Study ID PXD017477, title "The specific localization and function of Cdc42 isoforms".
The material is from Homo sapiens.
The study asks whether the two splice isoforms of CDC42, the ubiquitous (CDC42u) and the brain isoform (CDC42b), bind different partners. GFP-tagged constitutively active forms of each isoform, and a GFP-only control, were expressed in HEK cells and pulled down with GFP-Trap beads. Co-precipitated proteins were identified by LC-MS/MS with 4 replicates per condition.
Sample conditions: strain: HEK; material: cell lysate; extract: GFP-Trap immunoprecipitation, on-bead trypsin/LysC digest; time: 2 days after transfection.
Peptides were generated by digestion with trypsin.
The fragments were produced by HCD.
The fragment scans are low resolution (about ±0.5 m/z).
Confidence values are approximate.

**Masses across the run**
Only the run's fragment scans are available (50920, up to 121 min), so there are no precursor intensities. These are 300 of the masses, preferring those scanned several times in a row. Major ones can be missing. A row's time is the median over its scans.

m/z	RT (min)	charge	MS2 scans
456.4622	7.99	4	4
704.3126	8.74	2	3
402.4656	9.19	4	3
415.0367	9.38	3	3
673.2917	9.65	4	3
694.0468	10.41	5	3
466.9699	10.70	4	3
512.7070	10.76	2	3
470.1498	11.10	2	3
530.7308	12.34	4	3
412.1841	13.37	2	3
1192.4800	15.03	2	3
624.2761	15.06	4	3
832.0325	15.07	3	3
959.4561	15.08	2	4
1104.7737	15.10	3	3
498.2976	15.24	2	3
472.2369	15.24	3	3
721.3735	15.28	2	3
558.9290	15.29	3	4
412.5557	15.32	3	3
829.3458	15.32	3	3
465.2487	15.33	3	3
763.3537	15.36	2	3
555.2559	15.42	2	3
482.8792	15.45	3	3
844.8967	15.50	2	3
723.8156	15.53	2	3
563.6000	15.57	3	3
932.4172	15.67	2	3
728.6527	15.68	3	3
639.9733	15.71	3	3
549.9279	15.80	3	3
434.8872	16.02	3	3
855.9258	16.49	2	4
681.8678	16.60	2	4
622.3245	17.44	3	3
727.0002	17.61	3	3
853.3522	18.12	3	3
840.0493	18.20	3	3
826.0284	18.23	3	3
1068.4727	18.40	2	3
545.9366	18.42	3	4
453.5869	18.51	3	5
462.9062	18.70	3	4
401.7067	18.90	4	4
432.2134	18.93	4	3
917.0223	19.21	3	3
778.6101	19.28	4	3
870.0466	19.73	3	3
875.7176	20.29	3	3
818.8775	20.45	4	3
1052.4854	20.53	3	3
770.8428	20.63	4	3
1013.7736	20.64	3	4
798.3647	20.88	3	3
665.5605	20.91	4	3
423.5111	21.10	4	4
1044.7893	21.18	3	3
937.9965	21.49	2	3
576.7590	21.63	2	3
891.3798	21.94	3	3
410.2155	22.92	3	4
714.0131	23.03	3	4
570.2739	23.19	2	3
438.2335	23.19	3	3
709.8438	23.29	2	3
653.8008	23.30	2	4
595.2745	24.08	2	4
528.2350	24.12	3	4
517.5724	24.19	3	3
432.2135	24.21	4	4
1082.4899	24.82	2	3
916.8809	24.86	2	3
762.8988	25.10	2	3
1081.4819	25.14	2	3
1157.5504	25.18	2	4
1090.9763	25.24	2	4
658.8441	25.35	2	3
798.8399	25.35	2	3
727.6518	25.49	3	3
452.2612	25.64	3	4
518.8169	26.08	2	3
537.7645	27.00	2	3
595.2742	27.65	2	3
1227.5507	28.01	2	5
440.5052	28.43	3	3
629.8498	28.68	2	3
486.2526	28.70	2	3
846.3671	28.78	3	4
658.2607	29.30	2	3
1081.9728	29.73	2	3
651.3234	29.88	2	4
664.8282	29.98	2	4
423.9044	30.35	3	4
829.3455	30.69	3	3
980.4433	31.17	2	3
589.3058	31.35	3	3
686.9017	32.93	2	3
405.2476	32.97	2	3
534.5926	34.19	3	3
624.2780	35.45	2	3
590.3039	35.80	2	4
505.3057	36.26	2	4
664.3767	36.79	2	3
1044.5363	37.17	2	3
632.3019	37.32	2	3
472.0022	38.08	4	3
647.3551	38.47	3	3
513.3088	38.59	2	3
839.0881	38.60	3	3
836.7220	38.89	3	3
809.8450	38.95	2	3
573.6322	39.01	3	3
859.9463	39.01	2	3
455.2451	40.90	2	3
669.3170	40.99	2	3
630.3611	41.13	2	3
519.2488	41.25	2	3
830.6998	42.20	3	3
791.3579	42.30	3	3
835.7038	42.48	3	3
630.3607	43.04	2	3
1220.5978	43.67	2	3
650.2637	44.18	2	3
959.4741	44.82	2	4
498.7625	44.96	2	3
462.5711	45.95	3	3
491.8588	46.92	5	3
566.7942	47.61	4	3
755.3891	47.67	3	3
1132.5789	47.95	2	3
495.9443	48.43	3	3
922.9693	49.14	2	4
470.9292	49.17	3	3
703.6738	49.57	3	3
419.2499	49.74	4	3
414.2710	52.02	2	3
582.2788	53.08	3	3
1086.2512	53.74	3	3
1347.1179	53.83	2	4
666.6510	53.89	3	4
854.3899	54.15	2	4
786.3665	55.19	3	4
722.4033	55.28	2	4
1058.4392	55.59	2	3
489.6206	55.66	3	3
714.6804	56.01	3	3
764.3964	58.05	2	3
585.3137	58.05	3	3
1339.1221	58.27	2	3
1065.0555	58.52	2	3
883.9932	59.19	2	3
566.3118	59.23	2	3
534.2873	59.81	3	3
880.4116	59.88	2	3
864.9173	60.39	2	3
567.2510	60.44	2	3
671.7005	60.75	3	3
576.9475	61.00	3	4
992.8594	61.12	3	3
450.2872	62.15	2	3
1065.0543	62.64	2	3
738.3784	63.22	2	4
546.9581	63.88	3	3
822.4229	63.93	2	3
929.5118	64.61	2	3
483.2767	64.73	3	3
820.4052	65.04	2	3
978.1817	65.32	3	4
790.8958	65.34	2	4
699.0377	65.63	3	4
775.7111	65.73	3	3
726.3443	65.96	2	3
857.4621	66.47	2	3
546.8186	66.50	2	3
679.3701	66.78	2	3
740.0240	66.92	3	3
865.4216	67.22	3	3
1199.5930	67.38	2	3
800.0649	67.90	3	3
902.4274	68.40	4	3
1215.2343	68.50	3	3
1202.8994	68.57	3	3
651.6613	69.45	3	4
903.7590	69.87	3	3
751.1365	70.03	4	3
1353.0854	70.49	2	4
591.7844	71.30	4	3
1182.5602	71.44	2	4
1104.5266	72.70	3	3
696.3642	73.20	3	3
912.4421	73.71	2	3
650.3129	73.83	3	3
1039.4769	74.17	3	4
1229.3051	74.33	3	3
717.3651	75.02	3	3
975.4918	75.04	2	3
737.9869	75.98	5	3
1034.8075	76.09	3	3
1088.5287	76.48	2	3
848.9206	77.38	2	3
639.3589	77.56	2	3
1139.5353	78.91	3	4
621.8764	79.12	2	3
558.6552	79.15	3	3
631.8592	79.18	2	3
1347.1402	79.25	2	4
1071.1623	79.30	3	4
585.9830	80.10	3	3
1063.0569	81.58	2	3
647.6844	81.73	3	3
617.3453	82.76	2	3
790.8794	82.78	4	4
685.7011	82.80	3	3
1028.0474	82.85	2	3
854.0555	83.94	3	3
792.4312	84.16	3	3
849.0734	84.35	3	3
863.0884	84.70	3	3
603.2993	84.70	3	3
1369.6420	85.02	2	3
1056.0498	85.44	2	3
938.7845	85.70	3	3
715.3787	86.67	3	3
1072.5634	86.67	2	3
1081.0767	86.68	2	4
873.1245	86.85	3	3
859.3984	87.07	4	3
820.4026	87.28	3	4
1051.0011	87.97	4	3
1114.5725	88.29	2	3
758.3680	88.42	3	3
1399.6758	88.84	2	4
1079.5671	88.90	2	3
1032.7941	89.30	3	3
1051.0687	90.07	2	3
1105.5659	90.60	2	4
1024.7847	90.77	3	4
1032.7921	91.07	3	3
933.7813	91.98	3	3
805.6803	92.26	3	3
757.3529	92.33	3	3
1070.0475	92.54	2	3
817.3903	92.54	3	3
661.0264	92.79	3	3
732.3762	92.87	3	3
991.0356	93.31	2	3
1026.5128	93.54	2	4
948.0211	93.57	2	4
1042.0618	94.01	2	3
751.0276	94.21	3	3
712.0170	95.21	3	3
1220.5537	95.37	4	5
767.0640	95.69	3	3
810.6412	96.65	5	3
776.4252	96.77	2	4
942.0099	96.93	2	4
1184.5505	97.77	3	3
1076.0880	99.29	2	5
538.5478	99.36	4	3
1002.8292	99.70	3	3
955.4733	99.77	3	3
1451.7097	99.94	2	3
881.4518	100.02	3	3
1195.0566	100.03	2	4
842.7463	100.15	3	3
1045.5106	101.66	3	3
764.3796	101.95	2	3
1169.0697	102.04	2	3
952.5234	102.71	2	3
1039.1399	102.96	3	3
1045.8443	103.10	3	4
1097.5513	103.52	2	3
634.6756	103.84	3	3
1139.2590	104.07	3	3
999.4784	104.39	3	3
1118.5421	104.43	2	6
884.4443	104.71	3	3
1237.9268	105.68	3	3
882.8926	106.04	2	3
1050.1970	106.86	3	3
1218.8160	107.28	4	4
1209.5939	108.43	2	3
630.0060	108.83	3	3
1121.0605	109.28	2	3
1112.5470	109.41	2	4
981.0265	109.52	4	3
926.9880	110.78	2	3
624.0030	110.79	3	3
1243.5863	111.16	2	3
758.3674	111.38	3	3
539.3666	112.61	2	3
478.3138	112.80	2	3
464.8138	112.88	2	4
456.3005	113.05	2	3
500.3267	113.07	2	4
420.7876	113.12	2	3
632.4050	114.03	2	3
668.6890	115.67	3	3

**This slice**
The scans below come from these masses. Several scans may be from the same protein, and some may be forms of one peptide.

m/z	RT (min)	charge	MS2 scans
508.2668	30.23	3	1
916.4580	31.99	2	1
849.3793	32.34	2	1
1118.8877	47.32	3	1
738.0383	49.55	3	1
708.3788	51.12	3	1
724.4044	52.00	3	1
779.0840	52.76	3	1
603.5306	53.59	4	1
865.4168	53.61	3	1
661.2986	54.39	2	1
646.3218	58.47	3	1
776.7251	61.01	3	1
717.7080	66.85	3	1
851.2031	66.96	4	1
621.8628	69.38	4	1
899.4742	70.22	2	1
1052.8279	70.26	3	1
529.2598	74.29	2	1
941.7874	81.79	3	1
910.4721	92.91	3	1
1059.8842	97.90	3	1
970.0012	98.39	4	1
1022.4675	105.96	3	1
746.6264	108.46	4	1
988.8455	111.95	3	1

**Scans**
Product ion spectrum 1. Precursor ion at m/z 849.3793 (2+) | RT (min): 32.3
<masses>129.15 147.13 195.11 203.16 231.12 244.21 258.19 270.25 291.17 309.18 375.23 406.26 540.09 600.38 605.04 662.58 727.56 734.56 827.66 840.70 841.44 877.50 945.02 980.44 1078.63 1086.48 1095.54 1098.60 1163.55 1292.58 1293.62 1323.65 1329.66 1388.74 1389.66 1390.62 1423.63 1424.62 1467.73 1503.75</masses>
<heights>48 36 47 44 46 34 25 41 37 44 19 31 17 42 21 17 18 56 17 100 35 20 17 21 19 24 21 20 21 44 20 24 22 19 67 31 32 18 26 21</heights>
Candidates, best first:
  TEGSDLCDRVSEMQK (fairly confident)
Assigned peaks:
- 129.15: y1-18
- 147.13: y1
- 203.16: a2
- 231.12: b2
- 258.19: y2-17
- 270.25: b3-18
- 375.23: b4
- 406.26: y3
- 605.04: y10^2+
- 662.58: y11^2+
- 734.56: y13^2+
- 840.70: precursor-18^2+
- 877.50: y7
- 1095.54: y9
- 1163.55: b11
- 1292.58: b12
- 1293.62: b12 isotope
- 1323.65: y11
- 1423.63: b13
- 1424.62: b13 isotope
- 1467.73: y13

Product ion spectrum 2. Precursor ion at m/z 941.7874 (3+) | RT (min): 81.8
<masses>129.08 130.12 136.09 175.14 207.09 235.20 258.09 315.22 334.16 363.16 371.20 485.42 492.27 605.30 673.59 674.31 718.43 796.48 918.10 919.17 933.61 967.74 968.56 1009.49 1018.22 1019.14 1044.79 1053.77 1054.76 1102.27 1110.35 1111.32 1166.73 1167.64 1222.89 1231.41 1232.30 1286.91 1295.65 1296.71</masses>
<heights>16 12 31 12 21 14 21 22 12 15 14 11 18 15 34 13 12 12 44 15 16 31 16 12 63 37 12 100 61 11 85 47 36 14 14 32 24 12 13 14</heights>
Candidates, best first:
  AYQELLATVNEMDISPDEAVRESSR (confident)
Assigned peaks:
- 136.09: immonium Y
- 175.14: y1
- 207.09: a2
- 235.20: b2
- 363.16: b3
- 492.27: b4
- 605.30: b5
- 673.59: y12^2+
- 718.43: b6
- 796.48: y14^2+ or b14^2+
- 918.10: y16^2+
- 933.61: y8
- 967.74: y17^2+
- 1018.22: y18^2+
- 1053.77: y19^2+
- 1110.35: y20^2+
- 1166.73: y21^2+
- 1231.41: y22^2+

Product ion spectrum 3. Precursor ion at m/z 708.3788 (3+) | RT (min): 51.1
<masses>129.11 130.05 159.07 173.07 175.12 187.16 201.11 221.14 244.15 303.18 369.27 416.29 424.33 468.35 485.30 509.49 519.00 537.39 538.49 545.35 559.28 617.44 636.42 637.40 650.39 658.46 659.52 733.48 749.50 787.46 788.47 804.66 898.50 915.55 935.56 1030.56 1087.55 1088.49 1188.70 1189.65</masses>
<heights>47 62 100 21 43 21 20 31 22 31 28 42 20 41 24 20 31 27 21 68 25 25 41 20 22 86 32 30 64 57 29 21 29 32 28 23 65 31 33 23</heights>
Candidates, best first:
  KGTHIVLWTGDQELELQR (confident)
Assigned peaks:
- 159.07: immonium W
- 175.12: y1
- 303.18: y2
- 416.29: y3
- 424.33: b4
- 468.35: b8^2+
- 519.00: b9^2+
- 537.39: b5
- 545.35: y4
- 636.42: b6
- 637.40: b6 isotope
- 650.39: b17^3+
- 658.46: y5
- 659.52: y5 isotope
- 733.48: b13^2+
- 749.50: b7
- 787.46: y6
- 788.47: y6 isotope
- 898.50: y7-17
- 915.55: y7
- 935.56: b8
- 1030.56: y8
- 1087.55: y9
- 1088.49: y9 isotope
- 1188.70: y10
- 1189.65: y10 isotope

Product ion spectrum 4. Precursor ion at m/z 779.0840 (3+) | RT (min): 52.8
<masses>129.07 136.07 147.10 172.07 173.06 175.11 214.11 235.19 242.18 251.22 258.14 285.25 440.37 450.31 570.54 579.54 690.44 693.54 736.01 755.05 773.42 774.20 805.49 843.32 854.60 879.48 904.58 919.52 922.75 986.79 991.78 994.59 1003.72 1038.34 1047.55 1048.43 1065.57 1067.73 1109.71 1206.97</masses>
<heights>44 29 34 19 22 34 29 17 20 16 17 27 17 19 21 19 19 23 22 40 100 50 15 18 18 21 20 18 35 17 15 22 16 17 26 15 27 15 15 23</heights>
Candidates, best first:
  QIIHHLVQMGLADSVKDFQR (fairly confident)
Assigned peaks:
- 175.11: y1
- 214.11: a2
- 242.18: b2
- 285.25: y2-18
- 440.37: y7^2+
- 450.31: y3
- 570.54: b10-18^2+
- 579.54: b10^2+
- 693.54: y5
- 773.42: precursor-18^3+
- 879.48: y7
- 922.75: y16^2+
- 994.59: y8
- 1047.55: y18^2+ or y9-18
- 1065.57: y9

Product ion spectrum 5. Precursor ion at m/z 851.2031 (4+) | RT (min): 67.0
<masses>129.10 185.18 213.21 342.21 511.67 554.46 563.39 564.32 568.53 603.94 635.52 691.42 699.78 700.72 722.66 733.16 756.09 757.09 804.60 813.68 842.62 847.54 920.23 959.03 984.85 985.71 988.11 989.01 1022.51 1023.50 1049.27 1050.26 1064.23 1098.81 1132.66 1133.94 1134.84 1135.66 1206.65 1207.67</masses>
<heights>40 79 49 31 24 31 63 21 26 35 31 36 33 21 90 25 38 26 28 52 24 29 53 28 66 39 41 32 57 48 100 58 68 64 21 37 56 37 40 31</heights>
Candidates, best first:
  VIEVSHWGNIAVEENVDLKHTGAVLKGPFSR (confident)
Assigned peaks:
- 185.18: a2
- 213.21: b2
- 342.21: b3
- 511.67: b9^2+
- 563.39: y5
- 564.32: y5 isotope
- 568.53: b10^2+
- 603.94: b11^2+
- 635.52: y12^2+
- 691.42: y6
- 699.78: y19^3+ or y13^2+
- 733.16: y20^3+
- 756.09: y14^2+
- 804.60: y7
- 813.68: y15^2+
- 920.23: y17^2+
- 959.03: y26^3+
- 984.85: y18^2+
- 988.11: y27^3+
- 1022.51: b9
- 1023.50: b9 isotope
- 1049.27: y19^2+
- 1064.23: y29^3+
- 1098.81: y20^2+
- 1132.66: y11
- 1133.94: y21^2+
- 1206.65: b11
- 1207.67: b11 isotope

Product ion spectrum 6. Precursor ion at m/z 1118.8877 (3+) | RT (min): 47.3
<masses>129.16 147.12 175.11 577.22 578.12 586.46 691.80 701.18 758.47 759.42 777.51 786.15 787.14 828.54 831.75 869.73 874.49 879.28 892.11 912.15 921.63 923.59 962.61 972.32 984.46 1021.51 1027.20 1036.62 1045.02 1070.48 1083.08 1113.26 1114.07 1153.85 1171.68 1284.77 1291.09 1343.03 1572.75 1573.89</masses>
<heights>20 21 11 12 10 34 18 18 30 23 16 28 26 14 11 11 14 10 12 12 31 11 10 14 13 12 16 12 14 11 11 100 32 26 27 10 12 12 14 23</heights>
Candidates, best first:
  ETEQDRPSQNNTIGLVGQTDAPEVTREELK (fairly confident)
Assigned peaks:
- 129.16: y1-18
- 147.12: y1
- 586.46: y10^2+
- 758.47: y13^2+ or y6-17
- 786.15: b14^2+
- 874.49: y7
- 892.11: b16^2+
- 921.63: y17^2+
- 984.46: b18^2+
- 1113.26: precursor-18^3+
- 1171.68: y10
- 1291.09: b24^2+
- 1572.75: y14

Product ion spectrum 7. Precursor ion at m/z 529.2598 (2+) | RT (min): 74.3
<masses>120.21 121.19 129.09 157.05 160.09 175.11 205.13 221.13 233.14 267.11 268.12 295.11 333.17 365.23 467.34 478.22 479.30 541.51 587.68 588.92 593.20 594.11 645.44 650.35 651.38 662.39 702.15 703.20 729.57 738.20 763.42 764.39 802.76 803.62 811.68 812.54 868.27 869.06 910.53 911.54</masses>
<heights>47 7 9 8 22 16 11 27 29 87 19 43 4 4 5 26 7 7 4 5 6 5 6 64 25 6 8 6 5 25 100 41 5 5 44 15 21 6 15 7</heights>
Candidates, best first:
  FFLGDLCSR (fairly confident)
Assigned peaks:
- 157.05: y1-18
- 175.11: y1
- 267.11: a2
- 295.11: b2
- 365.23: y3
- 478.22: y4
- 479.30: y4 isotope
- 593.20: y5
- 650.35: y6
- 651.38: y6 isotope
- 763.42: y7
- 764.39: y7 isotope
- 910.53: y8
- 911.54: y8 isotope

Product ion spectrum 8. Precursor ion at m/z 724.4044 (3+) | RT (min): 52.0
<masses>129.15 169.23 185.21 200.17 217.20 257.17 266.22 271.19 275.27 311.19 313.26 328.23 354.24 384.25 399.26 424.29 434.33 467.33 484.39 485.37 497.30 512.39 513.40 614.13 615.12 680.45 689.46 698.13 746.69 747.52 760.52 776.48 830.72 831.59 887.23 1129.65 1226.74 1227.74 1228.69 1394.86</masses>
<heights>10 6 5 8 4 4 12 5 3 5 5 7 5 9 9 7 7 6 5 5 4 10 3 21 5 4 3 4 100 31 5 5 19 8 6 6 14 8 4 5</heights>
Candidates, best first:
  AGAQALPAPPAPPGSQPFLQKK (confident)
Assigned peaks:
- 129.15: b2
- 200.17: b3
- 275.27: y2
- 311.19: b4-17
- 328.23: b4
- 399.26: b5
- 484.39: a6
- 512.39: b6
- 513.40: b6 isotope
- 614.13: y11^2+
- 680.45: b8
- 698.13: y13^2+
- 746.69: y14^2+
- 760.52: y6
- 830.72: y16^2+
- 887.23: y17^2+
- 1129.65: y10
- 1226.74: y11
- 1227.74: y11 isotope
- 1394.86: y13

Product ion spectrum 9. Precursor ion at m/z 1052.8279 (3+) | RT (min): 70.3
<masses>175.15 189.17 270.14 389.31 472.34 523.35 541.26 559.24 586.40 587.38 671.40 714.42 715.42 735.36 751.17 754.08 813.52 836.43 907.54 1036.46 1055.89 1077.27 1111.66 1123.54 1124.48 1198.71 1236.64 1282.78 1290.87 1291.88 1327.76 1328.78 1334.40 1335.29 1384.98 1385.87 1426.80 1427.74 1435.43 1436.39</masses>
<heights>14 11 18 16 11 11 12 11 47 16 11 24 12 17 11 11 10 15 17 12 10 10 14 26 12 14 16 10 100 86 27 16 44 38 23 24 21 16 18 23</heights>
Candidates, best first:
  TSVTTSPQSDMMREQLQLSEATGTCLGER (fairly confident)
Assigned peaks:
- 175.15: y1
- 189.17: b2
- 270.14: b3-18
- 389.31: b4
- 472.34: b5-18
- 559.24: b6-18 or y5-18
- 735.36: y7
- 836.43: y8
- 907.54: y9
- 1036.46: y10
- 1077.27: y19^2+
- 1123.54: y11
- 1124.48: y11 isotope
- 1236.64: y12
- 1290.87: y23^2+ or b24^2+
- 1334.40: y24^2+
- 1384.98: y25^2+
- 1435.43: y26^2+

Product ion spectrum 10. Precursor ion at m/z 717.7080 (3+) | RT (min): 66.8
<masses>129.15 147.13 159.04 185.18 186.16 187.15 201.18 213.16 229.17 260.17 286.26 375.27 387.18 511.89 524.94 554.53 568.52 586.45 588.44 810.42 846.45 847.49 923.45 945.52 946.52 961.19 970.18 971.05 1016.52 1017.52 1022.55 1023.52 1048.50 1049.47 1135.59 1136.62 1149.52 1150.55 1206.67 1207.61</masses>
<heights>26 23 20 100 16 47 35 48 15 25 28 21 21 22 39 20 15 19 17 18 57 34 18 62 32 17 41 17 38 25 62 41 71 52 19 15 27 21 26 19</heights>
Against scan 5, this peptide measures about 1250.68 Da lighter. Recurring here: scan 5's b2, b9, b9^2+, b10^2+ and b11.
Candidates, best first:
  VIEVSHWGNIAVEENVDLK (confident)
Assigned peaks:
- 129.15: y1-18
- 147.13: y1
- 159.04: immonium W
- 185.18: a2
- 213.16: b2
- 260.17: y2
- 375.27: y3
- 511.89: b9^2+
- 568.52: b10^2+
- 588.44: y5
- 846.45: y7
- 847.49: y7 isotope
- 945.52: y8
- 961.19: y17-18^2+
- 970.18: y17^2+
- 1016.52: y9
- 1017.52: y9 isotope
- 1022.55: b9
- 1023.52: b9 isotope
- 1135.59: b10
- 1136.62: b10 isotope
- 1206.67: b11
- 1207.61: b11 isotope

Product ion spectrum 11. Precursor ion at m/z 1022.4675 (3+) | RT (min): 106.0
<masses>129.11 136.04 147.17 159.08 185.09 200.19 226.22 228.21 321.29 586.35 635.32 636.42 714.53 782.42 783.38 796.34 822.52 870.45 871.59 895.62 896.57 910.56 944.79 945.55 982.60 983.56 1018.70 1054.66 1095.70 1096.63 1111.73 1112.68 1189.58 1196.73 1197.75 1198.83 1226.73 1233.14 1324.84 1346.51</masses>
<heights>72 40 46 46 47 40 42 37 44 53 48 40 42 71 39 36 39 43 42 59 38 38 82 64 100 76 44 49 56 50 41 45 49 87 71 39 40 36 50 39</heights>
Candidates, best first:
  FMGDEGSVDDTSSDAGGIQTLSLFNSLSSK (fairly confident)
Assigned peaks:
- 147.17: y1
- 321.29: y3
- 635.32: y6
- 782.42: y7
- 783.38: y7 isotope
- 895.62: y8
- 896.57: y8 isotope
- 982.60: y9
- 983.56: y9 isotope
- 1095.70: y10
- 1196.73: y11
- 1197.75: y11 isotope
- 1324.84: y12

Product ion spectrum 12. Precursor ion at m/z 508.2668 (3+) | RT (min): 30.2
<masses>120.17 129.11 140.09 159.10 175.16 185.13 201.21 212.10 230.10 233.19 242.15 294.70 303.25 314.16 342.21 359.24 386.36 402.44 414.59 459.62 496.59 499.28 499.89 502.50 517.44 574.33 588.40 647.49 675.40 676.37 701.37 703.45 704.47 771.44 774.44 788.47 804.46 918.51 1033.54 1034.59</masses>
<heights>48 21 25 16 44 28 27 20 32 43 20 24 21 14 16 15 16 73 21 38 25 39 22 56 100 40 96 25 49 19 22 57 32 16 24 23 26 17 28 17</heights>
Candidates, best first:
  DNAHPAEVTALGISK (fairly confident)
Assigned peaks:
- 129.11: y1-18
- 212.10: b2-18
- 230.10: b2
- 294.70: y6^2+ or b6-18^2+
- 359.24: b7-18^2+
- 459.62: y9^2+
- 502.50: precursor-18^3+
- 517.44: y5
- 588.40: y6
- 647.49: y13^2+
- 771.44: y8-17
- 788.47: y8

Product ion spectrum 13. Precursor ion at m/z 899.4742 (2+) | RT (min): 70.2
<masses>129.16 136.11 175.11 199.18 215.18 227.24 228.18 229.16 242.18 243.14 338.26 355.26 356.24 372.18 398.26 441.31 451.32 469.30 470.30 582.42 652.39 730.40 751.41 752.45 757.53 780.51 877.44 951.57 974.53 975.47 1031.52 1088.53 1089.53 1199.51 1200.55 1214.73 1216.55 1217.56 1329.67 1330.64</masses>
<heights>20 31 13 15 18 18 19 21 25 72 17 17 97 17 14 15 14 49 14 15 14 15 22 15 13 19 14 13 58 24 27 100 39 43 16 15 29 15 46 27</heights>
Candidates, best first:
  ELLILQGGPPQSCTDVK (fairly confident)
Assigned peaks:
- 129.16: y1-18
- 215.18: a2
- 228.18: y2-18
- 229.16: y2-17
- 243.14: b2
- 338.26: b3-18
- 356.24: b3
- 441.31: a4
- 451.32: b4-18
- 469.30: b4
- 470.30: b4 isotope
- 582.42: b5
- 652.39: y6
- 780.51: y7
- 877.44: y8
- 974.53: y9
- 975.47: y9 isotope
- 1031.52: y10
- 1088.53: y11
- 1089.53: y11 isotope
- 1199.51: y12-17
- 1200.55: y12-17 isotope
- 1216.55: y12
- 1217.56: y12 isotope
- 1329.67: y13
- 1330.64: y13 isotope

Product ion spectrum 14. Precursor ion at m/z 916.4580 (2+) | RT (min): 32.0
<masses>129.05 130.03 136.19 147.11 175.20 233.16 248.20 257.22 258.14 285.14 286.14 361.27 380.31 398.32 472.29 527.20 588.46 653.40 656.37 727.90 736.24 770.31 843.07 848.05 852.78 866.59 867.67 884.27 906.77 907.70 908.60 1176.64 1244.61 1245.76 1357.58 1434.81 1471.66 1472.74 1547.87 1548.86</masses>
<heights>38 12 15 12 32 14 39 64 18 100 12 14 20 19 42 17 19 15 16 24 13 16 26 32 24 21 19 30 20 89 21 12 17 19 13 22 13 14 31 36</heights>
Candidates, best first:
  HFLEESEKEDLNITK (confident)
Assigned peaks:
- 129.05: y1-18
- 147.11: y1
- 248.20: y2
- 257.22: a2
- 285.14: b2
- 361.27: y3
- 380.31: b3-18
- 398.32: b3
- 527.20: b4
- 588.46: y5
- 653.40: y11^2+
- 656.37: b5
- 848.05: y14^2+
- 907.70: precursor-18^2+
- 1176.64: y10
- 1244.61: b10
- 1357.58: b11
- 1434.81: y12
- 1471.66: b12
- 1472.74: b12 isotope
- 1547.87: y13
- 1548.86: y13 isotope

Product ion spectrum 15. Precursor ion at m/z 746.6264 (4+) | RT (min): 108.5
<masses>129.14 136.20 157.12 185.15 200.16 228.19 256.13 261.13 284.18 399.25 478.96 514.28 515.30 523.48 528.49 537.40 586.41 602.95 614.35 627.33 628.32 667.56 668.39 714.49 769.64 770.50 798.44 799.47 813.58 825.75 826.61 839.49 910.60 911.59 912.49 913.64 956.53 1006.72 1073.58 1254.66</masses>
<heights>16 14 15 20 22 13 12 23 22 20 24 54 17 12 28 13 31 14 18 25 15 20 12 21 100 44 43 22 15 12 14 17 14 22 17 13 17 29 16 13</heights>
Candidates, best first:
  SPSPVHGAGPSVMEIPWDDLIALCINHK (fairly confident)
Assigned peaks:
- 129.14: y1-18
- 157.12: a2
- 185.15: b2
- 256.13: y4^2+
- 284.18: y2
- 537.40: b12^2+
- 602.95: b13^2+
- 614.35: y5
- 667.56: b14^2+
- 769.64: y13^2+
- 798.44: y7
- 799.47: y7 isotope
- 839.49: y23^3+
- 911.59: y8
- 1006.72: y9-18
- 1073.58: b12
- 1254.66: y11

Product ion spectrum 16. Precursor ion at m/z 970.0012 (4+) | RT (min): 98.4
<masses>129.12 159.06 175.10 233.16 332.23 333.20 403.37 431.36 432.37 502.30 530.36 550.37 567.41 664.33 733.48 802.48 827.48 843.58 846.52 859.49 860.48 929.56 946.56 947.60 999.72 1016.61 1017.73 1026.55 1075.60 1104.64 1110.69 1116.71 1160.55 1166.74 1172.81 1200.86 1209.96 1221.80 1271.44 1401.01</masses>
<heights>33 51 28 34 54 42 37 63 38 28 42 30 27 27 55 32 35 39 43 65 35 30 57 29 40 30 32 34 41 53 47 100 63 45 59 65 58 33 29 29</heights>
Candidates, best first:
  FLAVVPSLTDSSESVSGQRPNTSVEQGSGLLSTLVGEK isolated at M+1 (leaning)
  FLAVVPSLTDSSESVSGQR[Deamidated]PNTSVEQGSGLLSTLVGEK (doubtful)
Assigned peaks (best match):
- 129.12: y1-18
- 233.16: a2
- 332.23: b3
- 431.36: b4
- 502.30: a5
- 530.36: b5
- 733.48: y7
- 802.48: y16^2+
- 827.48: b8
- 846.52: y8
- 1016.61: y10
- 1160.55: y12
- 1172.81: y23^2+

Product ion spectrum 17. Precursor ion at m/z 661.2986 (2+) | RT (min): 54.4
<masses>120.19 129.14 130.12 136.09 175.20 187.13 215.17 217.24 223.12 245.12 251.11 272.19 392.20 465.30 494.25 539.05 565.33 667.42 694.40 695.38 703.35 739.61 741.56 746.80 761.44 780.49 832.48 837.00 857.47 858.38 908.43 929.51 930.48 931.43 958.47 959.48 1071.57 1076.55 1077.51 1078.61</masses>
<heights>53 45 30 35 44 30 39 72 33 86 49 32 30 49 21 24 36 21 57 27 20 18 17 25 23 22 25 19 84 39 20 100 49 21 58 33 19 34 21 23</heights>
Candidates, best first:
  FCLTYEASMTR (fairly confident)
Assigned peaks:
- 136.09: immonium Y
- 175.20: y1
- 223.12: a2
- 251.11: b2
- 465.30: b4
- 494.25: y4
- 565.33: y5
- 694.40: y6
- 695.38: y6 isotope
- 857.47: y7
- 858.38: y7 isotope
- 958.47: y8
- 959.48: y8 isotope
- 1071.57: y9

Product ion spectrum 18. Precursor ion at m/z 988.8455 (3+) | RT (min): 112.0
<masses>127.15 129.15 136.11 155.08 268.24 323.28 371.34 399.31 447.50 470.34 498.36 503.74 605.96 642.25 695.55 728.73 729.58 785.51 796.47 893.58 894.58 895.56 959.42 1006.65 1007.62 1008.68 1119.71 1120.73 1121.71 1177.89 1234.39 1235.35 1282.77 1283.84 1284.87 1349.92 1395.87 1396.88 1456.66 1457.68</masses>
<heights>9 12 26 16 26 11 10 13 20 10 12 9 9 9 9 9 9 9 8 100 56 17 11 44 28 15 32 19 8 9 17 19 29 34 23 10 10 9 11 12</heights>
Candidates, best first:
  GPLMVNSNYYAMDLLYILPTHIQAAR (fairly confident)
Assigned peaks:
- 127.15: a2
- 136.11: immonium Y
- 155.08: b2
- 268.24: b3
- 371.34: a4
- 399.31: b4
- 447.50: y8^2+
- 470.34: a5
- 498.36: b5
- 503.74: y13^3+ or y9^2+
- 605.96: b11^2+
- 695.55: y6
- 728.73: b13^2+
- 785.51: b14^2+ or a8
- 893.58: y8
- 894.58: y8 isotope
- 959.42: b9-17
- 1006.65: y9
- 1007.62: y9 isotope
- 1119.71: y10
- 1120.73: y10 isotope
- 1234.39: y21^2+
- 1282.77: y11
- 1283.84: y22^2+
- 1395.87: y12
- 1396.88: y12 isotope
- 1456.66: b13
- 1457.68: b13 isotope

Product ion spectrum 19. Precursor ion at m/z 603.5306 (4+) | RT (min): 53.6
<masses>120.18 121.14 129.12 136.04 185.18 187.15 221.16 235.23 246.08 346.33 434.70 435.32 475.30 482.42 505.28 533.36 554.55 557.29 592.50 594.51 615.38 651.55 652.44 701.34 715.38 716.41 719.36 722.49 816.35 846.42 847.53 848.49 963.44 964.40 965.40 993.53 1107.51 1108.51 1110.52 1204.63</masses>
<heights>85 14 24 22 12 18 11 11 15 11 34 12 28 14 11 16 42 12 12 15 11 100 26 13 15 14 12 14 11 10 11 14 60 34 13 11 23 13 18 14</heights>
Candidates, best first:
  FTFHSVEDFPPPDEYKPCQK (fairly confident)
Assigned peaks:
- 120.18: immonium F
- 129.12: y1-18
- 136.04: immonium Y
- 221.16: a2
- 434.70: y11^3+
- 475.30: y4
- 482.42: b8^2+
- 505.28: a4
- 533.36: b4
- 554.55: y9^2+
- 651.55: y11^2+
- 701.34: b12^2+ or b6-18
- 719.36: b6
- 848.49: b7
- 963.44: b8
- 964.40: b8 isotope
- 993.53: y8-17
- 1107.51: y9
- 1108.51: y9 isotope
- 1110.52: b9
- 1204.63: y10

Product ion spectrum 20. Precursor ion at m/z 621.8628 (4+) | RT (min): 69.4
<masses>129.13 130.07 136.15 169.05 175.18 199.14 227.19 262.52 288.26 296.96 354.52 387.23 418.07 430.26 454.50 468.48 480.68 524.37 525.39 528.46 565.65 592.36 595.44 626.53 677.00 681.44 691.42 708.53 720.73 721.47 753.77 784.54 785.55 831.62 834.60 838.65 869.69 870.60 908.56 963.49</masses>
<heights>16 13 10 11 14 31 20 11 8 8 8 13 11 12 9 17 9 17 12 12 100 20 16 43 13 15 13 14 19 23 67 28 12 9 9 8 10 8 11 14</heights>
Candidates, best first:
  LLPPGAVVAVGASGGKDSTVLAHVLR (fairly confident)
Assigned peaks:
- 175.18: y1
- 199.14: a2
- 227.19: b2
- 288.26: y2
- 387.23: y3
- 480.68: y14^3+
- 524.37: y4
- 595.44: y5
- 677.00: y13^2+
- 691.42: y6-17
- 708.53: y6
- 720.73: y14^2+
- 753.77: y24^3+
- 784.54: y16^2+
- 869.69: y18^2+
- 908.56: y8

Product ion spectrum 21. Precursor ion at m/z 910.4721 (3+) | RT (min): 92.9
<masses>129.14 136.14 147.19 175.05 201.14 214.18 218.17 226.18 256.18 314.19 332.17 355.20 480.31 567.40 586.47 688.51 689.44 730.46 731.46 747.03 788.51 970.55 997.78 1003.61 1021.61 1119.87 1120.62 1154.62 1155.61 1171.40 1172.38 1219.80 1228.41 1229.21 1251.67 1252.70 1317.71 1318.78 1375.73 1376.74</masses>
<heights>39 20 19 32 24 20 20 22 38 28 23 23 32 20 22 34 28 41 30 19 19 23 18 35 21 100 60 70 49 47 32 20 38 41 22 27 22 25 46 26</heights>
Candidates, best first: unidentified

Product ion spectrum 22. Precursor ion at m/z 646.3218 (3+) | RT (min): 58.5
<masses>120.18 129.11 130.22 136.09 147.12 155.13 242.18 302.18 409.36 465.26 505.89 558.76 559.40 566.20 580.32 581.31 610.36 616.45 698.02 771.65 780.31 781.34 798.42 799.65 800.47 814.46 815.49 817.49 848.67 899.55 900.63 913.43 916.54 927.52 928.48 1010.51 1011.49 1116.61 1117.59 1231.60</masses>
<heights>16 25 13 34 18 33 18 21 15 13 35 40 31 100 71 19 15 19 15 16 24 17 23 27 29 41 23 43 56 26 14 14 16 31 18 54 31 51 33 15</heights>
Candidates, best first:
  AGLPGFYDPCVGEEKNLK (fairly confident)
Assigned peaks:
- 120.18: immonium F
- 129.11: b2
- 136.09: immonium Y
- 147.12: y1
- 242.18: b3
- 409.36: y7^2+
- 558.76: y10^2+
- 566.20: y15^3+
- 580.32: b12-18^2+
- 616.45: y11^2+
- 698.02: y12^2+
- 771.65: y13^2+
- 817.49: y7
- 848.67: y15^2+
- 899.55: y8-17
- 900.63: y8-17 isotope
- 916.54: y8
- 1116.61: y10
- 1117.59: y10 isotope
- 1231.60: y11

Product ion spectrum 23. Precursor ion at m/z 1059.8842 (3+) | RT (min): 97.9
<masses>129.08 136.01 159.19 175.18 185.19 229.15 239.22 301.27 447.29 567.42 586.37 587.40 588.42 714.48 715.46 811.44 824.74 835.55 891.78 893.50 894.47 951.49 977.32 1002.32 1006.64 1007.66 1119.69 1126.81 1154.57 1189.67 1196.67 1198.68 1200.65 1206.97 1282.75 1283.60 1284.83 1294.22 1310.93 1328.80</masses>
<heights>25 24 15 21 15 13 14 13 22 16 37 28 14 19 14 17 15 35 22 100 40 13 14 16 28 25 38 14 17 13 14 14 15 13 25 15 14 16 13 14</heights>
Against scan 18, this peptide measures about 213.12 Da heavier. Recurring here: scan 18's y8, y8^2+, y9, y10 and y11. Shifted by that mass, divided by the ion's charge: scan 18's b13^2+ to 835.55 (b15^2+ here).
Candidates, best first:
  GRGPLMVNSNYYAMDLLYILPTHIQAAR (fairly confident)
Assigned peaks:
- 136.01: immonium Y
- 159.19: y3^2+
- 175.18: y1
- 229.15: y2-17
- 447.29: y8^2+
- 835.55: b15^2+
- 891.78: b16^2+
- 893.50: y8
- 894.47: y8 isotope
- 1006.64: y9
- 1119.69: y10
- 1189.67: b11
- 1282.75: y11
- 1310.93: b23^2+

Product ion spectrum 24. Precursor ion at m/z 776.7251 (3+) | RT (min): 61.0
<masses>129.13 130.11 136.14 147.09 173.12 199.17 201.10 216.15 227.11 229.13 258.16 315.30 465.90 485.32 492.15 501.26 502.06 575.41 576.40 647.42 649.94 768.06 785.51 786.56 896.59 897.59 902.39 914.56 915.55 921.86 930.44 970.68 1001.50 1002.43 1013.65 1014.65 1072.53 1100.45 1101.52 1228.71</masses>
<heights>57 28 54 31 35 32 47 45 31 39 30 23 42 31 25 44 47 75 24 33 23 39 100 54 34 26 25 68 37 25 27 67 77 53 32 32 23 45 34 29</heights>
Candidates, best first:
  AGVRQGCEEAVSQVEPLPSLMK (fairly confident)
Assigned peaks:
- 129.13: b2
- 147.09: y1
- 465.90: b9^2+
- 501.26: b10^2+
- 575.41: y5
- 576.40: y5 isotope
- 785.51: y7
- 786.56: y7 isotope
- 902.39: a9
- 914.56: y8
- 915.55: y8 isotope
- 930.44: b9
- 1001.50: b10
- 1002.43: b10 isotope
- 1013.65: y9
- 1072.53: a11
- 1100.45: y20^2+ or b11
- 1228.71: y11

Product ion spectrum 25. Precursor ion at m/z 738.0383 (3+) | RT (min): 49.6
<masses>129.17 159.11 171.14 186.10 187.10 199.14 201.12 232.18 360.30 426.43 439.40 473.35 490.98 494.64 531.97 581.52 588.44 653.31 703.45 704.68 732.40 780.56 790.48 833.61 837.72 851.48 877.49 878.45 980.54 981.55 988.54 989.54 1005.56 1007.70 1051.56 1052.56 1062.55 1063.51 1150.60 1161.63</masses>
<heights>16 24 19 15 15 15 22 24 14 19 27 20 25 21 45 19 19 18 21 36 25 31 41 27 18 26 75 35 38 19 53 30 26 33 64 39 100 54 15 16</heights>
Candidates, best first:
  TPGPWLQAEAVGQSSDDIKGR (confident)
Assigned peaks:
- 159.11: immonium W
- 171.14: a2
- 199.14: b2
- 232.18: y2
- 360.30: y3
- 426.43: b8^2+
- 439.40: y8^2+
- 473.35: y4
- 490.98: b9^2+
- 531.97: y10^2+
- 581.52: y11^2+
- 588.44: y5
- 653.31: y18^3+
- 703.45: y6
- 704.68: y20^3+
- 732.40: precursor-18^3+
- 780.56: b7
- 790.48: y7
- 837.72: y16^2+
- 851.48: b8
- 877.49: y8
- 878.45: y8 isotope
- 980.54: b9
- 981.55: b9 isotope
- 988.54: y9-17
- 989.54: y9-17 isotope
- 1005.56: y9
- 1007.70: y19^2+
- 1051.56: b10
- 1052.56: b10 isotope
- 1062.55: y10
- 1063.51: y10 isotope
- 1150.60: b11
- 1161.63: y11

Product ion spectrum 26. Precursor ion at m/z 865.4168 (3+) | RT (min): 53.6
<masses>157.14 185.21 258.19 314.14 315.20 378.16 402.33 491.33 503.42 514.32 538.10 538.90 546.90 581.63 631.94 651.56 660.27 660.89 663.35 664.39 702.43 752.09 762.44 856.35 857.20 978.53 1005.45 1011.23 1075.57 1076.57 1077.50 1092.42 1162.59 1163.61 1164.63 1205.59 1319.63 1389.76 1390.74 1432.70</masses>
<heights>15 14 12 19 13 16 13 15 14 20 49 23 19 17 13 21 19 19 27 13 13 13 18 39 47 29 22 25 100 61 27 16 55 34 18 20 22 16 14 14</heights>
Candidates, best first:
  QSNRSESTDSLGGLSPSEVTAIQCK (fairly confident)
Assigned peaks:
- 378.16: y3
- 491.33: y4
- 503.42: b9^2+
- 546.90: b10^2+
- 631.94: b12^2+
- 651.56: b13-18^2+
- 660.27: b13^2+
- 663.35: y6
- 664.39: y6 isotope
- 702.43: b6
- 752.09: y15^2+
- 762.44: y7
- 978.53: y9
- 1005.45: b9
- 1075.57: y10
- 1076.57: y10 isotope
- 1092.42: b10
- 1162.59: y11
- 1163.61: y11 isotope
- 1205.59: b11
- 1319.63: b13
- 1389.76: y14
- 1390.74: y14 isotope
- 1432.70: b14

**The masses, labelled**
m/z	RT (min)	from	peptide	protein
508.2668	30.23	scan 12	DNAHPAEVTALGISK	WDFY3
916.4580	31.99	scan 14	HFLEESEKEDLNITK	OMA1
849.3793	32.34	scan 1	TEGSDLCDRVSEMQK	RPN1
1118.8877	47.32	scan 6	ETEQDRPSQNNTIGLVGQTDAPEVTREELK	INTS2
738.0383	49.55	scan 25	TPGPWLQAEAVGQSSDDIKGR	WIPF3
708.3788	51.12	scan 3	KGTHIVLWTGDQELELQR	TIMELESS
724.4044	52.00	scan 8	AGAQALPAPPAPPGSQPFLQKK	WIPF3
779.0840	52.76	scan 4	QIIHHLVQMGLADSVKDFQR	TIMELESS
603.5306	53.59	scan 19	FTFHSVEDFPPPDEYKPCQK	WIPF3
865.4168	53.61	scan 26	QSNRSESTDSLGGLSPSEVTAIQCK	MCM3AP
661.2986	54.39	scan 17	FCLTYEASMTR	CPT1A (or a close relative)
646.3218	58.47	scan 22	AGLPGFYDPCVGEEKNLK	DNAJC11
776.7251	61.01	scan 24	AGVRQGCEEAVSQVEPLPSLMK	MCM3AP
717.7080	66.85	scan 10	VIEVSHWGNIAVEENVDLK	RPN1
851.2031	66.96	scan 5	VIEVSHWGNIAVEENVDLKHTGAVLKGPFSR	RPN1
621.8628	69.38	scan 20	LLPPGAVVAVGASGGKDSTVLAHVLR	CTU1
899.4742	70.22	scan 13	ELLILQGGPPQSCTDVK	TANGO6
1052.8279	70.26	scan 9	TSVTTSPQSDMMREQLQLSEATGTCLGER	MCM3AP
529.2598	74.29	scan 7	FFLGDLCSR	NSDHL
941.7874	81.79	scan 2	AYQELLATVNEMDISPDEAVRESSR	TIMELESS
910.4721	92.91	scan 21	not assigned	-
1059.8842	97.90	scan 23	GRGPLMVNSNYYAMDLLYILPTHIQAAR	CPT1A
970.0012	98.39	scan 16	FLAVVPSLTDSSESVSGQRPNTSVEQGSGLLSTLVGEK isolated at M+1 (uncertain)	WDFY3, if the peptide is right
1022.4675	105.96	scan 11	FMGDEGSVDDTSSDAGGIQTLSLFNSLSSK	MCM3AP
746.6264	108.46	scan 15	SPSPVHGAGPSVMEIPWDDLIALCINHK	MCM3AP
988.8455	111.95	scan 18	GPLMVNSNYYAMDLLYILPTHIQAAR	CPT1A

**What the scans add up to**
- Scans 1, 5 and 10: 3 peptides of Dolichyl-diphosphooligosaccharide--protein glycosyltransferase subunit 1 (RPN1, P04843). These scans cover residues 233-263 and 539-553 of its 607 residues.
- Scans 2, 3 and 4: 3 peptides of Protein timeless homolog (TIMELESS, Q9UNS1). These scans cover residues 442-466 and 862-899 of its 1208 residues.
- Scans 8, 19 and 25: 3 peptides of WAS/WASL-interacting protein family member 3 (WIPF3, A6NGB9). These scans cover residues 340-361, 423-442 and 453-473 of its 483 residues.
- Scans 9, 11, 15, 24 and 26: 5 peptides of Germinal-center associated nuclear protein (MCM3AP, O60318). These scans cover residues 268-289, 416-440, 1389-1418, 1725-1752 and 1921-1949 of its 1980 residues.
- Scans 17, 18 and 23: 3 peptides of Carnitine O-palmitoyltransferase 1, liver isoform (CPT1A, P50416). These scans cover residues 244-271 and 585-595 of its 773 residues. 1 of the peptides could also come from a close relative.